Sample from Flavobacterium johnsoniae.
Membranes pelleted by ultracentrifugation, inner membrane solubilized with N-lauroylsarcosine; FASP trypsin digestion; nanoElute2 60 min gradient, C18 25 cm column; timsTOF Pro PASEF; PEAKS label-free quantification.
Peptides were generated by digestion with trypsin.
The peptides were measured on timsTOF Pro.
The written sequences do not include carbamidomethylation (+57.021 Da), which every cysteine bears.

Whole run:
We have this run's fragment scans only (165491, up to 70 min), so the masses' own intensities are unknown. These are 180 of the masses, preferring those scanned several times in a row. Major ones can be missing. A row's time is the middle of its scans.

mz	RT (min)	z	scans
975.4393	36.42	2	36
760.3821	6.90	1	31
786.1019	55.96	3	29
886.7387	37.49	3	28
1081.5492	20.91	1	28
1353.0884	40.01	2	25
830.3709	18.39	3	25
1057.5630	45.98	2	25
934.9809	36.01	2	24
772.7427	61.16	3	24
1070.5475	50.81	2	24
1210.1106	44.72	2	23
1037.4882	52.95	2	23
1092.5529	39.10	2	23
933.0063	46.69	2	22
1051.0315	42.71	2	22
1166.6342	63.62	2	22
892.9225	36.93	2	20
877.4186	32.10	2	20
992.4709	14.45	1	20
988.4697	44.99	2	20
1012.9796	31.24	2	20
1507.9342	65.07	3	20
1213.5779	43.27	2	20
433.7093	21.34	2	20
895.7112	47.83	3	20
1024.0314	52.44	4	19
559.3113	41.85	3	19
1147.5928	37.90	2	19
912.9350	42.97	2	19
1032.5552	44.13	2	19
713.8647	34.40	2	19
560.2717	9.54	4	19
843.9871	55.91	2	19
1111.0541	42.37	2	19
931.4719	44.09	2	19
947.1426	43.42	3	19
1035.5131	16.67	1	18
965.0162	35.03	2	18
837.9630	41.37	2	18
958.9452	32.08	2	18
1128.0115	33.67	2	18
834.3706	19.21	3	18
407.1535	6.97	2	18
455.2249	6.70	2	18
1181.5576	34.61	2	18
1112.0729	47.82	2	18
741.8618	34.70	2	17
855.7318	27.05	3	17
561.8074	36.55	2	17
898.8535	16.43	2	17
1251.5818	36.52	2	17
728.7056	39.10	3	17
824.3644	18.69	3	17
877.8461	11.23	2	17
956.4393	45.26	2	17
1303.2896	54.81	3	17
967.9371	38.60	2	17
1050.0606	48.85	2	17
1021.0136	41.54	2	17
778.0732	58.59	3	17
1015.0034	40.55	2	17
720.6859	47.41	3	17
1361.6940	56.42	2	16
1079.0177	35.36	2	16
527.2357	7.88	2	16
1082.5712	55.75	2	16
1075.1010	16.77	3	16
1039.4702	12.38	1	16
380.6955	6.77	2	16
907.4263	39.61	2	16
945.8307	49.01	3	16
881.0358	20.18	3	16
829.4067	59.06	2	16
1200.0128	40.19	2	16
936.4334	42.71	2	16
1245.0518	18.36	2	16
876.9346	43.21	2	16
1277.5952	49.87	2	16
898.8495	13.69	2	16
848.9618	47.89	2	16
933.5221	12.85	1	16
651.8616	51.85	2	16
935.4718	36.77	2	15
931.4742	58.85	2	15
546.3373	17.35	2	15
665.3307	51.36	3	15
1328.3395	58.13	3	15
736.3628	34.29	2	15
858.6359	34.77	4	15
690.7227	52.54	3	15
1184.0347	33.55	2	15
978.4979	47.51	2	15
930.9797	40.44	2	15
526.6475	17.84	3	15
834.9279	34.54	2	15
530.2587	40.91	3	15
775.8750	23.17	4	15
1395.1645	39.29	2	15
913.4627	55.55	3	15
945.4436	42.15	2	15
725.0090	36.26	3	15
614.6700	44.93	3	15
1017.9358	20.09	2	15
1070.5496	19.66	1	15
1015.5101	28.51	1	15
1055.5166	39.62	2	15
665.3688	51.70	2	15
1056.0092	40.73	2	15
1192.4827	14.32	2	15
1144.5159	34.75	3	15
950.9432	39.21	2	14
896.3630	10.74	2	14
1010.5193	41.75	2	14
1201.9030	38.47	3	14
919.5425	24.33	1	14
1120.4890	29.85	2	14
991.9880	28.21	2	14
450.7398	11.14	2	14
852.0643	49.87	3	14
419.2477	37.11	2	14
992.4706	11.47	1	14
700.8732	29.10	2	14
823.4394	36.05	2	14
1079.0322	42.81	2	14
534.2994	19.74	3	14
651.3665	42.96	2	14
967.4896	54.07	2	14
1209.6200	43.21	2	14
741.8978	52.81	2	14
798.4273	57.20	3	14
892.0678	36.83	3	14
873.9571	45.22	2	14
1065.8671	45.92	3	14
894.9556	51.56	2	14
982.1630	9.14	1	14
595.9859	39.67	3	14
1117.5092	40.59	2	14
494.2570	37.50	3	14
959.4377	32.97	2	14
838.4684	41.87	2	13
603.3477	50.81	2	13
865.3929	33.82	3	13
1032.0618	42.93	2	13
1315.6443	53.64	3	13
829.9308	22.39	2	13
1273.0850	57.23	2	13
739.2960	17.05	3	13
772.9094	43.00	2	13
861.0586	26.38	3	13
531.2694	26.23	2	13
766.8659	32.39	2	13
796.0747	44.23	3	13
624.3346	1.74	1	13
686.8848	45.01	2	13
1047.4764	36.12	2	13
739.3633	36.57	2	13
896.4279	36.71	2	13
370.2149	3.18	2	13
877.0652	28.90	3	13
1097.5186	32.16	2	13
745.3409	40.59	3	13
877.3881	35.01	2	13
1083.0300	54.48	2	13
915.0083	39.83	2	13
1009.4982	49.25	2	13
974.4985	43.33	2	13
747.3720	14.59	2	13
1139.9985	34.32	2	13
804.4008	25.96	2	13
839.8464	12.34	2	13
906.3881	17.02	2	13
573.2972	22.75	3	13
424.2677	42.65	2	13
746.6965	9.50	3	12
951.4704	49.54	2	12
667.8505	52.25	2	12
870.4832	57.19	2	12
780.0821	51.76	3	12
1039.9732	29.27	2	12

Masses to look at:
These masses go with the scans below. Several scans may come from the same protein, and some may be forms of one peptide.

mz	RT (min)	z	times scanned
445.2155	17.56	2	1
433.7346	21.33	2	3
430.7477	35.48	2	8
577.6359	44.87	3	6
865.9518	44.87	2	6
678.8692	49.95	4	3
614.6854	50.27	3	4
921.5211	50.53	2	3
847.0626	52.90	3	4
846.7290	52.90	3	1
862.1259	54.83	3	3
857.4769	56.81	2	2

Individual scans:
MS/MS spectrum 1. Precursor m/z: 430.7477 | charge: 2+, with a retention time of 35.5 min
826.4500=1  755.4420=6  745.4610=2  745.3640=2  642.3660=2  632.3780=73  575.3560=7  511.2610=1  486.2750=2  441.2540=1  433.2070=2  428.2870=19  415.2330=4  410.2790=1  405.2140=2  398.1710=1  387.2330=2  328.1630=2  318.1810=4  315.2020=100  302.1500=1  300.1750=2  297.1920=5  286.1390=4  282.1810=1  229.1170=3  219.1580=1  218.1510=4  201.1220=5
Best hit: DLGFIPAK
P(correct): 0.99
From: Outer membrane protein beta-barrel domain-containing protein (SAMN05444388_102608, A0A1M6WKS6)
Ion assignments: 315.2020 [y3]; 632.3780 [y6]; 428.2870 [y4]; 575.3560 [y5]; 201.1220 [a2]; 297.1920 [y3-18]; 415.2330 [int. GFIP]; 318.1810 [int. LGF]; 286.1390 [b3]; 218.1510 [y2]; 229.1170 [b2]; 405.2140 [a4]; 745.4610 [y7]; 433.2070 [b4]; 410.2790 [y4-18]; 282.1810 [int. IPA]

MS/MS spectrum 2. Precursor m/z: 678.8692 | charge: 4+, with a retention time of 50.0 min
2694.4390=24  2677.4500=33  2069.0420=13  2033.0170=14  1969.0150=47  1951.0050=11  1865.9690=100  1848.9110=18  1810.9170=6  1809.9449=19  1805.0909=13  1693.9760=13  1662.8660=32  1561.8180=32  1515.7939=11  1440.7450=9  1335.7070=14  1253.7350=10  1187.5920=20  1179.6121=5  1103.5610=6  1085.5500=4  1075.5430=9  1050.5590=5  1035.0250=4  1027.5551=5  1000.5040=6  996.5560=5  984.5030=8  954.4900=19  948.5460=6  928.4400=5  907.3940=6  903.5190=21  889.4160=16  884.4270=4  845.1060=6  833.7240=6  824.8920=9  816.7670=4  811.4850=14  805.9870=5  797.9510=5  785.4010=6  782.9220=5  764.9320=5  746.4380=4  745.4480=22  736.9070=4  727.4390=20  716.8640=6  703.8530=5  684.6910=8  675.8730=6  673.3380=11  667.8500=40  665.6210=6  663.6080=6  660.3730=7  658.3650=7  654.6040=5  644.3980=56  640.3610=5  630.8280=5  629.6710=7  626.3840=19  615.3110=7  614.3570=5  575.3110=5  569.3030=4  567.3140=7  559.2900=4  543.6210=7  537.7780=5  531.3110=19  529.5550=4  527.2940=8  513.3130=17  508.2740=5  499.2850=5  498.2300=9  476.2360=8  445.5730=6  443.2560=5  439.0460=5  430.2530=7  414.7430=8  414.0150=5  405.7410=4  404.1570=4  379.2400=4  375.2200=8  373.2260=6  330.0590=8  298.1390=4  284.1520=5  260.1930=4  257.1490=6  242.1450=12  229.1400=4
Best hit: KTSLTLTTGFTNLFLGKDDLGNDIK
P(correct): 0.99
From: Outer membrane protein beta-barrel domain-containing protein (SAMN05444388_102608, A0A1M6WKS6)
Ion assignments: 644.3980 [b6]; 667.8500 [y12^2]; 1561.8180 [y14]; 1662.8660 [y15]; 745.4480 [b7]; 903.5190 [b9]; 727.4390 [b7-18]; 1809.9449 [y16]; 531.3110 [b5]; 626.3840 [b6-18]; 513.3130 [b5-18]; 889.4160 [y8]; 2069.0420 [y19]; 1951.0050 [y18-17]; 414.7430 [b8-18^2]; 984.5030 [y18^2]; 375.2200 [y3]; 567.3140 [b11-18^2]; 1000.5040 [y9-17]; 445.5730 [y12^3]; 373.2260 [b7^2]; 537.7780 [y10^2]; 1027.5551 [b19^2]; 443.2560 [b9-18^2]; 260.1930 [y2]; 1035.0250 [y19^2]

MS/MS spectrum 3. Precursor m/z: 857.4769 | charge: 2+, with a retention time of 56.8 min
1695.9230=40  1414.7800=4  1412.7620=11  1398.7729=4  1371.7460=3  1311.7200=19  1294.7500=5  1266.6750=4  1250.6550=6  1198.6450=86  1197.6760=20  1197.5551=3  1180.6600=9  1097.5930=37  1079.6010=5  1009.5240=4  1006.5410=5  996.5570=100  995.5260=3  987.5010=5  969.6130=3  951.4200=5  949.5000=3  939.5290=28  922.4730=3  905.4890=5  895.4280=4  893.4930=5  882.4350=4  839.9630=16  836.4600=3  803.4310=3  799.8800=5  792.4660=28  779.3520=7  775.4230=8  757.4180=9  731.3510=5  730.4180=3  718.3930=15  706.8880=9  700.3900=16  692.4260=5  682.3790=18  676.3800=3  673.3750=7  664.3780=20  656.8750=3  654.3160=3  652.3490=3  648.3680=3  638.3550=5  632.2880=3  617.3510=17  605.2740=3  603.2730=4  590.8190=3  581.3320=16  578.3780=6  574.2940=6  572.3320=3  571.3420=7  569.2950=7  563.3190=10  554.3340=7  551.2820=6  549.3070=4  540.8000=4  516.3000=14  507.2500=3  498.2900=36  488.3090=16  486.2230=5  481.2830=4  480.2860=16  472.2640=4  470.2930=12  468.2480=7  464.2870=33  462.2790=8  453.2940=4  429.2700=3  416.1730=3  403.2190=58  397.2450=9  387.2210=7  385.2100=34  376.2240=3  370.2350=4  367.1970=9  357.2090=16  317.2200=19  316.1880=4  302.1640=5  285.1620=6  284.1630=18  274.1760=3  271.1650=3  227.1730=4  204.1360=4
Best hit: TSLTLTTGFTNLFLGK
P(correct): 0.99
From: Outer membrane protein beta-barrel domain-containing protein (SAMN05444388_102608, A0A1M6WKS6)
Ion assignments: 996.5570 [y9]; 1198.6450 [y11]; 403.2190 [b4]; 1097.5930 [y10]; 498.2900 [b5-18]; 385.2100 [b4-18]; 464.2870 [y4]; 792.4660 [y7]; 939.5290 [y8]; 1311.7200 [y12]; 317.2200 [y3]; 284.1630 [b3-18]; 617.3510 [b6]; 488.3090 [a5]; 700.3900 [b7-18]; 718.3930 [b7]; 516.3000 [b5]; 1412.7620 [y13]; 757.4180 [b8-18]; 706.8880 [y13^2]; 775.4230 [b8]; 1250.6550 [b12]; 1079.6010 [y10-18]; 204.1360 [y2]; 549.3070 [y10^2]; 316.1880 [int. TLT]; 540.8000 [y10-17^2]; 922.4730 [b9]; 590.8190 [y11-18^2]; 429.2700 [int. LTLT]; 274.1760 [a3]

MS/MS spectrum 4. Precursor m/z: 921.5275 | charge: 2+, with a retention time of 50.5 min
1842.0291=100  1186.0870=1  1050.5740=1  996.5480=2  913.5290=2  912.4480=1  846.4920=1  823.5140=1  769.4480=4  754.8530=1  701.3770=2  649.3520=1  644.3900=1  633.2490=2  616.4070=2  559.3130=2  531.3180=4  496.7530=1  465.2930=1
Compared with scan 3, this peptide measures about 128.10 Da heavier. The peaks in common include scan 3's y9. Shifted by that mass: scan 3's b4 to 531.3180 (b5 here), b5 to 644.3900 (b6 here), b7 to 846.4920 (b8 here), b9 to 1050.5740 (b10 here).
Best hit: KTSLTLTTGFTNLFLGK
P(correct): 0.90
From: Outer membrane protein beta-barrel domain-containing protein (SAMN05444388_102608, A0A1M6WKS6)
Ion assignments: 1842.0291 [p]; 531.3180 [b5]; 996.5480 [y9]; 644.3900 [b6]; 1050.5740 [b10]; 846.4920 [b8]

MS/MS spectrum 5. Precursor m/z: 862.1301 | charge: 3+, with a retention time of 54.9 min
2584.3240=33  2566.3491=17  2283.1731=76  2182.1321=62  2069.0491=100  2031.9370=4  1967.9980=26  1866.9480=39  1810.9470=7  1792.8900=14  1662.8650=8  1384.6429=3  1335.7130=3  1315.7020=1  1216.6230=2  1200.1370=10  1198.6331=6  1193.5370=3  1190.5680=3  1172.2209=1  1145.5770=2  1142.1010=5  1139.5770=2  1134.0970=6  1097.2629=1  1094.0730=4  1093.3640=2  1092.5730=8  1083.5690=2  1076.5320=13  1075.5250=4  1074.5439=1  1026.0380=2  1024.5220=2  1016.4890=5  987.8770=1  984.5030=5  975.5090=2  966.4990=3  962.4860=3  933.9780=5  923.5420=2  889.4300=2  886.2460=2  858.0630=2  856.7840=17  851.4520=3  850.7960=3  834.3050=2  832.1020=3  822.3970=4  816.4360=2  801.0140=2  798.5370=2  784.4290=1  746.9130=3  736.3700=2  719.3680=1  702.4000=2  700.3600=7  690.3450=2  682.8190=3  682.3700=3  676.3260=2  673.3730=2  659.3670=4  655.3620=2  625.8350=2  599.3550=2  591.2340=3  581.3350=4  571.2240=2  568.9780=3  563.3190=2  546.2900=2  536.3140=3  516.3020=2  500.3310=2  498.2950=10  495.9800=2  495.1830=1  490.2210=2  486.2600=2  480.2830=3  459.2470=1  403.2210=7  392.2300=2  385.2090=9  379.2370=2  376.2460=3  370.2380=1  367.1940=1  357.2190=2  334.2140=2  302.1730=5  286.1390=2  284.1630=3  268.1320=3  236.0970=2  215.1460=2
Relative to scan 2, this peptide measures about 128.08 Da lighter. Recurring here: that scan's y8, y15, y18^2 and y19. Shifted by that mass: that scan's b5 to 403.2210 (b4 here).
Best hit: TSLTLTTGFTNLFLGKDDLGNDIK
P(correct): 0.99
From: Outer membrane protein beta-barrel domain-containing protein (SAMN05444388_102608, A0A1M6WKS6)
Ion assignments: 2069.0491 [y19]; 2283.1731 [y21]; 2182.1321 [y20]; 1866.9480 [y17]; 1967.9980 [y18]; 1792.8900 [y16-17]; 498.2950 [b5-18]; 385.2090 [b4-18]; 1662.8650 [y15]; 403.2210 [b4]; 1810.9470 [b17]; 1198.6331 [y22^2]; 1142.1010 [y21^2]; 302.1730 [b3]; 933.9780 [y17^2]; 984.5030 [y18^2]; 659.3670 [y6]; 284.1630 [b3-18]; 975.5090 [y18-18^2]; 357.2190 [y3-18]; 516.3020 [b5]; 1026.0380 [y19-18^2]; 546.2900 [y5]; 889.4300 [y8]; 286.1390 [int. DLG]; 1074.5439 [y10]

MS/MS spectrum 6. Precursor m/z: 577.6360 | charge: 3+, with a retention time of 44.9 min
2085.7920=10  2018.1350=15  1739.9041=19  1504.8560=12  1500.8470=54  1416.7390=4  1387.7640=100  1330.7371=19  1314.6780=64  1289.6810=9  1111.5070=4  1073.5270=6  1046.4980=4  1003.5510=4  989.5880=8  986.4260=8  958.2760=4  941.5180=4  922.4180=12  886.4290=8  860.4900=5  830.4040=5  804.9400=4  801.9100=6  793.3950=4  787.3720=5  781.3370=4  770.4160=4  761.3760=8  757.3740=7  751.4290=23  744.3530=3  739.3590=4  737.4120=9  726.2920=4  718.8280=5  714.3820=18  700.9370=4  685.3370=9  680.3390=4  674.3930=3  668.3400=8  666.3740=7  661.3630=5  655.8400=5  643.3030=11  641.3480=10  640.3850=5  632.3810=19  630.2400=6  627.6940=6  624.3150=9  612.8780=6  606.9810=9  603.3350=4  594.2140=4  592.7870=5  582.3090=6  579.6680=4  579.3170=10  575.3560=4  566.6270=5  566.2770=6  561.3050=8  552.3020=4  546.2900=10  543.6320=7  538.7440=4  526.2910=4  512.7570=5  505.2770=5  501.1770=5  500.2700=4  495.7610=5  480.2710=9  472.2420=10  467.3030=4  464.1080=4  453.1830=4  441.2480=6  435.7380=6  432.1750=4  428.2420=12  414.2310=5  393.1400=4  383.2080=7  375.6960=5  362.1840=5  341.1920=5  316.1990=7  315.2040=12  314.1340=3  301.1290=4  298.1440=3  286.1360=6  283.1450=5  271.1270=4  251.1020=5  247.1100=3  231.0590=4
Relative to scan 1, the neutral mass is about 870.41 Da heavier. Shared peaks include scan 1's y3, y5 and y6.
Best hit: DDLGNDIKDLGFIPAK
P(correct): 0.99
From: Outer membrane protein beta-barrel domain-containing protein (SAMN05444388_102608, A0A1M6WKS6)
Ion assignments: 1387.7640 [y13]; 1500.8470 [y14]; 632.3810 [y6]; 1330.7371 [y12]; 315.2040 [y3]; 643.3030 [b12-18^2]; 472.2420 [int. DIKD]; 757.3740 [b14^2]; 630.2400 [b6]; 860.4900 [y8]; 575.3560 [y5]; 726.2920 [b7-17]; 231.0590 [b2]

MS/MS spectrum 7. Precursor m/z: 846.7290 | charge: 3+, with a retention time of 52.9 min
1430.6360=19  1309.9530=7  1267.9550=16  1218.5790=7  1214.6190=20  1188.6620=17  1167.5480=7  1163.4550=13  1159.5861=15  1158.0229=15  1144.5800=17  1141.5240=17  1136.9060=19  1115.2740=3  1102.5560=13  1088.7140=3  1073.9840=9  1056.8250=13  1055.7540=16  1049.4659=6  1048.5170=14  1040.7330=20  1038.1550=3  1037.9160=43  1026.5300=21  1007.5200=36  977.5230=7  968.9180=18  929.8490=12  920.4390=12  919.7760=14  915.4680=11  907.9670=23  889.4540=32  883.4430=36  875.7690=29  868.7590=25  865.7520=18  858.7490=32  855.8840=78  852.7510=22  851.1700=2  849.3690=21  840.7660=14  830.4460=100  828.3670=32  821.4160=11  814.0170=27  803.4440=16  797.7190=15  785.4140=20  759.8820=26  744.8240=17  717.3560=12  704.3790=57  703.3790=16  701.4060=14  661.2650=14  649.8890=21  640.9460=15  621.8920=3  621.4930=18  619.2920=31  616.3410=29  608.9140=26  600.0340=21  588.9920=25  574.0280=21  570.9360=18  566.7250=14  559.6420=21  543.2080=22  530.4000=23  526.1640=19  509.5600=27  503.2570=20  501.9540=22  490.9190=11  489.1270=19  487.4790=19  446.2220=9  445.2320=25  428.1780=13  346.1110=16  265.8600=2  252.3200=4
Best hit: LGFGLNGGIPTDNDYDWSLGGDVR
P(correct): 0.90
From: Outer membrane protein beta-barrel domain-containing protein (SAMN05444388_102608, A0A1M6WKS6)
Ion assignments: 889.4540 [y8]; 616.3410 [y6]; 445.2320 [y8^2]; 503.2570 [y5]; 703.3790 [y7]; 1073.9840 [y20-17^2]; 1167.5480 [y10]

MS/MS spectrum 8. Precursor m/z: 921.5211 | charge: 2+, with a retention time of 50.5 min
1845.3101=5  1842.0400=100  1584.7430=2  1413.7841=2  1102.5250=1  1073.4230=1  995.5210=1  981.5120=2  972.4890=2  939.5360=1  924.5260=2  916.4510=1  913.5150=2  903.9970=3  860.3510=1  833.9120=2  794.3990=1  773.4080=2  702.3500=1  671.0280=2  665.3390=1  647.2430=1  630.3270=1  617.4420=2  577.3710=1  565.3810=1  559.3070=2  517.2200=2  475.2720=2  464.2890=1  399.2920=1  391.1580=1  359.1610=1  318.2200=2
Best hit: KTSLTLTTGFTNLFLGK
P(correct): 0.60
From: Outer membrane protein beta-barrel domain-containing protein (SAMN05444388_102608, A0A1M6WKS6), if the peptide is right
Ion assignments: 1842.0400 [p]; 577.3710 [y5]; 464.2890 [y4]; 939.5360 [y8]

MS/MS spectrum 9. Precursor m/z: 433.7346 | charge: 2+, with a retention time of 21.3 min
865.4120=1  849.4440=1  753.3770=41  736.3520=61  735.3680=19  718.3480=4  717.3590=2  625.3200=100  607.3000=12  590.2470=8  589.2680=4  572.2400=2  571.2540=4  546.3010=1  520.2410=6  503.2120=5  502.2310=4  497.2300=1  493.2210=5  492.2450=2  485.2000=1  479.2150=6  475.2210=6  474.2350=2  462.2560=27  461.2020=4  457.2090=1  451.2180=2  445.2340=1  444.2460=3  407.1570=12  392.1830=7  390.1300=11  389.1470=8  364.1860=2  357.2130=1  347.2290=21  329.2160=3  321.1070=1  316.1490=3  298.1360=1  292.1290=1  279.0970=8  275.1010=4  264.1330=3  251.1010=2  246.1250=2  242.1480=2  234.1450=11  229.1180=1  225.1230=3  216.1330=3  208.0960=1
Best hit: LQYDLSK
P(correct): 0.99
From: Outer membrane protein beta-barrel domain-containing protein (SAMN05444388_102608, A0A1M6WKS6)
Ion assignments: 625.3200 [y5]; 736.3520 [y6-17]; 753.3770 [y6]; 462.2560 [y4]; 347.2290 [y3]; 735.3680 [y6-18]; 407.1570 [int. QYD]; 234.1450 [y2]; 279.0970 [int. YD]; 392.1830 [int. YDL]; 479.2150 [int. YDLS]; 520.2410 [b4]; 503.2120 [b4-17]; 502.2310 [b4-18]; 316.1490 [int. DLS]; 329.2160 [y3-18]; 444.2460 [y4-18]; 225.1230 [b2-17]; 216.1330 [y2-18]; 264.1330 [int. QY-28]; 251.1010 [int. YD-28]; 242.1480 [b2]; 492.2450 [a4]; 445.2340 [y4-17]; 229.1180 [int. DL]; 292.1290 [int. QY]

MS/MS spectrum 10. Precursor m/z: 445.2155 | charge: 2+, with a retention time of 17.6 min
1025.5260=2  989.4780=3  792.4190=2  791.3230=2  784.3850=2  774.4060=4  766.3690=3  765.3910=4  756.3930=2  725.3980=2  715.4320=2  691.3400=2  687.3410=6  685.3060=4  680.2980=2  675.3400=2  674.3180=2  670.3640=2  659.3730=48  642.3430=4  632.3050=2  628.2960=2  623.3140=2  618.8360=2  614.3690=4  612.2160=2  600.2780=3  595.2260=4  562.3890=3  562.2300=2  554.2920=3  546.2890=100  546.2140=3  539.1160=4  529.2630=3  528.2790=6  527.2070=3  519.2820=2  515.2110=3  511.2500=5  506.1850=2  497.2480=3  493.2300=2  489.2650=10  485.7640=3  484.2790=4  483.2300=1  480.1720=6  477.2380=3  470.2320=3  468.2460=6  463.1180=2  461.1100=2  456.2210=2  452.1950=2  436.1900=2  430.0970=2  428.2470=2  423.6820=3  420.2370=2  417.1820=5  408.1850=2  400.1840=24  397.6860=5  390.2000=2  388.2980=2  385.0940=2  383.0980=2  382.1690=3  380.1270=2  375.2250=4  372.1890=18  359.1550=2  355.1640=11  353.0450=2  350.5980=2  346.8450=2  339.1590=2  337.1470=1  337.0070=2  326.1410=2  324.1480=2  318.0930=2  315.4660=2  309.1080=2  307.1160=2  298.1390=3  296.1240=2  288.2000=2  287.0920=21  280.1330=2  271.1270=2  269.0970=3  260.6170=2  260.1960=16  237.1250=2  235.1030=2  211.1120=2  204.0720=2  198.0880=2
Compared with scan 6, this peptide measures about 841.47 Da lighter. Shifted by that mass: scan 6's y12 to 489.2650 (y4 here), y13 to 546.2890 (y5 here), y14 to 659.3730 (y6 here).
Best hit: DDLGNDIK
P(correct): 0.99
From: Outer membrane protein beta-barrel domain-containing protein (SAMN05444388_102608, A0A1M6WKS6)
Ion assignments: 546.2890 [y5]; 659.3730 [y6]; 400.1840 [int. DLGN]; 260.1960 [y2]; 489.2650 [y4]; 528.2790 [y5-18]; 375.2250 [y3]; 642.3430 [y6-17]; 774.4060 [y7]; 515.2110 [b5]; 529.2630 [y5-17]; 756.3930 [y7-18]

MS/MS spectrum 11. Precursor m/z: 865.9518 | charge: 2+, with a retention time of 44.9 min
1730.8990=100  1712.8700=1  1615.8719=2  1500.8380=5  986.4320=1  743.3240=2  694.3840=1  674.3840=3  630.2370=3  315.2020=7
The same neutral mass as scan 6, in a different charge state and at about the same time. Shared peaks include scan 6's b6, y3 and y14.
Best hit: DDLGNDIKDLGFIPAK
P(correct): 0.90
From: Outer membrane protein beta-barrel domain-containing protein (SAMN05444388_102608, A0A1M6WKS6)
Ion assignments: 1730.8990 [p]; 315.2020 [y3]; 1500.8380 [y14]; 630.2370 [b6]; 1615.8719 [y15]; 743.3240 [b7]; 694.3840 [y13^2]; 986.4320 [b9]

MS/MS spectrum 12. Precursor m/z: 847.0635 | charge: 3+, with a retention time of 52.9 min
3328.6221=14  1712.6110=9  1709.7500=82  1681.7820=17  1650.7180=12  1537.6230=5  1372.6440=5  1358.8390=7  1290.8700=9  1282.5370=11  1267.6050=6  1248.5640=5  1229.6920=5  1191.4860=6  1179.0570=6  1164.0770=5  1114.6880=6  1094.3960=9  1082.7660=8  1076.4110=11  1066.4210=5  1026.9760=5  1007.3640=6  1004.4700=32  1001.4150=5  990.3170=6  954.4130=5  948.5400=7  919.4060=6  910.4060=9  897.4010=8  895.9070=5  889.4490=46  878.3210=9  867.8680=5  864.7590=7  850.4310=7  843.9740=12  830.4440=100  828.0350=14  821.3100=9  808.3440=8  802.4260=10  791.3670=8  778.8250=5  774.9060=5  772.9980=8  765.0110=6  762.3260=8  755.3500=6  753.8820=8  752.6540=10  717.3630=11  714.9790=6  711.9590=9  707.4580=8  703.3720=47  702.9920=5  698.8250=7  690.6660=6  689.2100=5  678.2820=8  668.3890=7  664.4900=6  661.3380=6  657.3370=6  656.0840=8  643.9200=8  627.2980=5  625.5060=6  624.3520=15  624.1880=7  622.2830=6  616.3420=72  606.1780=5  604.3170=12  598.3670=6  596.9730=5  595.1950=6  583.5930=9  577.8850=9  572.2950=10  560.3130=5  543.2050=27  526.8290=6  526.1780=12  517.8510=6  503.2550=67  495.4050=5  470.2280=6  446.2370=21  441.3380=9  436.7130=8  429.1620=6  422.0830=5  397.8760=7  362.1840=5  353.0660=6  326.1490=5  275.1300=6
Against scan 7, the neutral mass is about 1.00 Da heavier. Shared peaks include that scan's y5, y6, y7 and y8.
Best hit: LGFGLN[Deamidated]GGIPTDNDYDWSLGGDVR
P(correct): 0.80
From: Outer membrane protein beta-barrel domain-containing protein (SAMN05444388_102608, A0A1M6WKS6), if the peptide is right
Ion assignments: 830.4440 [b9]; 1709.7500 [y15]; 616.3420 [y6]; 503.2550 [y5]; 703.3720 [y7]; 889.4490 [y8]; 1004.4700 [y9]; 543.2050 [int. PTDND]; 446.2370 [y4]; 1650.7180 [b16]; 717.3630 [b8]; 436.7130 [y8-17^2]; 1372.6440 [b14]

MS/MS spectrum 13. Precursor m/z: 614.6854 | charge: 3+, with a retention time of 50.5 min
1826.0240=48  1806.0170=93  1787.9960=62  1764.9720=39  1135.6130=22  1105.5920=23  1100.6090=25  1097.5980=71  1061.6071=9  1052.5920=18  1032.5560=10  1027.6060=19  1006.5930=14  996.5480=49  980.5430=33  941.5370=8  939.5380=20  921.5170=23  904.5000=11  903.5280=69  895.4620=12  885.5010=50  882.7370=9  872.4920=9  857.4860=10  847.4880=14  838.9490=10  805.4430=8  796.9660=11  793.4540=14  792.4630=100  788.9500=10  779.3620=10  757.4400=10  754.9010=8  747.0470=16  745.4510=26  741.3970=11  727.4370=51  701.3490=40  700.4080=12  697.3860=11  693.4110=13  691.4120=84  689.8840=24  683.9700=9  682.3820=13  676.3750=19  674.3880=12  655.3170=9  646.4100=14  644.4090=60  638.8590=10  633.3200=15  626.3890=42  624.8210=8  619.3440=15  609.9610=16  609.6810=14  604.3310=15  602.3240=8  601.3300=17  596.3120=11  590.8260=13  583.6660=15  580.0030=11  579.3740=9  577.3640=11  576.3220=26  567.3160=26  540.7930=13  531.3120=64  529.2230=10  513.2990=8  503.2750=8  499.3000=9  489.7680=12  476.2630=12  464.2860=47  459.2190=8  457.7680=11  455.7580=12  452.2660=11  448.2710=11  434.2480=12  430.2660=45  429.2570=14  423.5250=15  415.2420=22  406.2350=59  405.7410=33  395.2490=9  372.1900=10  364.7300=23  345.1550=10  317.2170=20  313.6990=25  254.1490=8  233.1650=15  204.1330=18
Against scan 3, this peptide measures about 128.10 Da heavier. The peaks in common include scan 3's y2, y3, y4, y7, y8, y9 and y10. Shifted by that mass: that scan's b4 to 531.3120 (b5 here), b5 to 644.4090 (b6 here), b6 to 745.4510 (b7 here), b8 to 903.5280 (b9 here).
Best hit: KTSLTLTTGFTNLFLGK
P(correct): 0.99
From: Outer membrane protein beta-barrel domain-containing protein (SAMN05444388_102608, A0A1M6WKS6)
Ion assignments: 792.4630 [y7]; 691.4120 [y6]; 1097.5980 [y10]; 903.5280 [b9]; 531.3120 [b5]; 644.4090 [b6]; 727.4370 [b7-18]; 885.5010 [b9-18]; 996.5480 [y9]; 464.2860 [y4]; 430.2660 [b4]; 626.3890 [b6-18]; 567.3160 [b11-18^2]; 745.4510 [b7]; 576.3220 [b11^2]; 313.6990 [b6-18^2]; 689.8840 [b13^2]; 921.5170 [y8-18]; 415.2420 [b8-17^2]; 939.5380 [y8]; 317.2170 [y3]; 204.1330 [y2]; 590.8260 [y11-18^2]; 540.7930 [y10-17^2]; 489.7680 [y9-18^2]; 674.3880 [y6-17]; 452.2660 [b9^2]; 577.3640 [y5]; 1032.5560 [b10-18]; 857.4860 [y16^2]; 624.8210 [b12-17^2]; 754.9010 [b14-17^2]; 513.2990 [b5-18]

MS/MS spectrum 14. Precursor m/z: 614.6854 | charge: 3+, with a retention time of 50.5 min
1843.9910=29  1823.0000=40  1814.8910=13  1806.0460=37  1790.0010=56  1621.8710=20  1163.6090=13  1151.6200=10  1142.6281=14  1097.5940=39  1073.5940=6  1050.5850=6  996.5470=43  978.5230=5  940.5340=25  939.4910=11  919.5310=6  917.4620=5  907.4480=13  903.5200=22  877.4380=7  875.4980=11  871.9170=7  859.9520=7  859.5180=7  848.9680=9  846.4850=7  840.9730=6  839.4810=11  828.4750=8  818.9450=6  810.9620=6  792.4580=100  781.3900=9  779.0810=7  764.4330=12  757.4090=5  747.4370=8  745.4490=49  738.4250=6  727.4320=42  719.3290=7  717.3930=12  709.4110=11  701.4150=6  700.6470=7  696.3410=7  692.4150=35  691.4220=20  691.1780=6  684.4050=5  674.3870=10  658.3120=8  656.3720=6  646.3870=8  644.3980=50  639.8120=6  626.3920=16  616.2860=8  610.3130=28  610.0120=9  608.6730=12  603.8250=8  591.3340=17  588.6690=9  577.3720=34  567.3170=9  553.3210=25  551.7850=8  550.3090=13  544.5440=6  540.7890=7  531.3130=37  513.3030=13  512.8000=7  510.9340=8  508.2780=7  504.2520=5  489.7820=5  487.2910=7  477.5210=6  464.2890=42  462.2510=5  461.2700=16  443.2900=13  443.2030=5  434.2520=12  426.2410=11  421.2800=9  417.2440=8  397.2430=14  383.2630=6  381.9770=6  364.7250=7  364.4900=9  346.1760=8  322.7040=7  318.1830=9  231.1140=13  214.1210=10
The same precursor as scan 13 and at about the same time. Shared peaks include that scan's b7, b9, y4, y5, y6, y7, y9 and y10.
Best hit: KTSLTLTTGFTNLFLGK
P(correct): 0.99
From: Outer membrane protein beta-barrel domain-containing protein (SAMN05444388_102608, A0A1M6WKS6)
Ion assignments: 792.4580 [y7]; 644.3980 [b6]; 745.4490 [b7]; 996.5470 [y9]; 464.2890 [y4]; 727.4320 [b7-18]; 1097.5940 [y10]; 531.3130 [b5]; 577.3720 [y5]; 903.5200 [b9]; 1621.8710 [b15-17]; 691.4220 [y6]; 461.2700 [y8-18^2]; 626.3920 [b6-18]; 513.3030 [b5-18]; 608.6730 [p-18^3]; 674.3870 [y6-17]; 1151.6200 [b11]; 318.1830 [int. FLG]; 567.3170 [b11-18^2]; 848.9680 [y16-17^2]; 828.4750 [b8-18]; 846.4850 [b8]; 322.7040 [b6^2]; 540.7890 [y10-17^2]; 810.9620 [b15-18^2]; 1050.5850 [b10]; 656.3720 [y12^2]; 489.7820 [y9-18^2]; 978.5230 [y9-18]

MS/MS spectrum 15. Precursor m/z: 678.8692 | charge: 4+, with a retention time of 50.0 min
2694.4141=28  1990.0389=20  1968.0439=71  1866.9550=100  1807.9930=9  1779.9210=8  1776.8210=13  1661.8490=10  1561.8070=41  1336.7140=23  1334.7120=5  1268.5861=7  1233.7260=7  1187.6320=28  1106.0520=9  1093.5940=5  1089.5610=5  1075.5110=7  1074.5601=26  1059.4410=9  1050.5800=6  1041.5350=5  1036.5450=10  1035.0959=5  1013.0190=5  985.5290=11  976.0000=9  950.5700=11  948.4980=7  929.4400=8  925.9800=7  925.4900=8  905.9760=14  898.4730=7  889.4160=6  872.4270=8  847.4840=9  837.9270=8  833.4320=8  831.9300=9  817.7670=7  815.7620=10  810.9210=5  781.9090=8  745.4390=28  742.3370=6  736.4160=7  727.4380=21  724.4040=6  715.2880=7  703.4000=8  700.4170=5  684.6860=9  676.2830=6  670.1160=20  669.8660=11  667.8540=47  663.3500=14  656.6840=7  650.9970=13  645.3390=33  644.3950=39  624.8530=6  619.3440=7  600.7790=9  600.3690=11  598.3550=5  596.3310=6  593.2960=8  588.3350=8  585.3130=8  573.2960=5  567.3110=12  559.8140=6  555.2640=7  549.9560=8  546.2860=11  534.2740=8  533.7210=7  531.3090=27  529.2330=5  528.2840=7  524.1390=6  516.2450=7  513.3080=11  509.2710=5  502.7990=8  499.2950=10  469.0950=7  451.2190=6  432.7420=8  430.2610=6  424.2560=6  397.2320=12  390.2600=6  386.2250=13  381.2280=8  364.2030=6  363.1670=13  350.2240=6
The same precursor as scan 2 and at about the same time. Recurring here: that scan's b5, b6, b7, y8, y12^2 and y14.
Best hit: KTSLTLTTGFTNLFLGKDDLGNDIK
P(correct): 0.99
From: Outer membrane protein beta-barrel domain-containing protein (SAMN05444388_102608, A0A1M6WKS6)
Ion assignments: 1866.9550 [y17]; 1968.0439 [y18]; 667.8540 [y12^2]; 1561.8070 [y14]; 644.3950 [b6]; 1187.6320 [y11]; 745.4390 [b7]; 531.3090 [b5]; 1074.5601 [y10]; 727.4380 [b7-18]; 363.1670 [int. FTN]; 567.3110 [b11-18^2]; 513.3080 [b5-18]; 546.2860 [y5]; 976.0000 [y18-17^2]; 831.9300 [y15^2]; 585.3130 [y11-18^2]; 656.6840 [y18^3]; 528.2840 [y5-18]; 724.4040 [y13^2]; 1050.5800 [b10]; 889.4160 [y8]; 430.2610 [b4]; 509.2710 [y9^2]; 1334.7120 [y12]

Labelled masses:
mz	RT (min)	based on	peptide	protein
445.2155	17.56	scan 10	DDLGNDIK	Outer membrane protein beta-barrel domain-containing protein (A0A1M6WKS6)
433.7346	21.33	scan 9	LQYDLSK	Outer membrane protein beta-barrel domain-containing protein (A0A1M6WKS6)
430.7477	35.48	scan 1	DLGFIPAK	Outer membrane protein beta-barrel domain-containing protein (A0A1M6WKS6)
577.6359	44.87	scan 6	DDLGNDIKDLGFIPAK	Outer membrane protein beta-barrel domain-containing protein (A0A1M6WKS6)
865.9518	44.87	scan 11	DDLGNDIKDLGFIPAK	Outer membrane protein beta-barrel domain-containing protein (A0A1M6WKS6)
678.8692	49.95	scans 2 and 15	KTSLTLTTGFTNLFLGKDDLGNDIK	Outer membrane protein beta-barrel domain-containing protein (A0A1M6WKS6)
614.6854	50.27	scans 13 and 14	KTSLTLTTGFTNLFLGK	Outer membrane protein beta-barrel domain-containing protein (A0A1M6WKS6)
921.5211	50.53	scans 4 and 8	KTSLTLTTGFTNLFLGK	Outer membrane protein beta-barrel domain-containing protein (A0A1M6WKS6)
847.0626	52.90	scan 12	LGFGLN[Deamidated]GGIPTDNDYDWSLGGDVR (uncertain)	Outer membrane protein beta-barrel domain-containing protein (A0A1M6WKS6), if the peptide is right
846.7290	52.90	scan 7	LGFGLNGGIPTDNDYDWSLGGDVR	Outer membrane protein beta-barrel domain-containing protein (A0A1M6WKS6)
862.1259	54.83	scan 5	TSLTLTTGFTNLFLGKDDLGNDIK	Outer membrane protein beta-barrel domain-containing protein (A0A1M6WKS6)
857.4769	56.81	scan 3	TSLTLTTGFTNLFLGK	Outer membrane protein beta-barrel domain-containing protein (A0A1M6WKS6)

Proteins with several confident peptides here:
- Scans 1, 2, 3, 4, 5, 6, 7, 9, 10, 11, 13, 14 and 15: 9 peptides of Outer membrane protein beta-barrel domain-containing protein (SAMN05444388_102608, A0A1M6WKS6). These scans cover residues 35-98 of its 171 residues. Scans 8 and 12 may belong here too.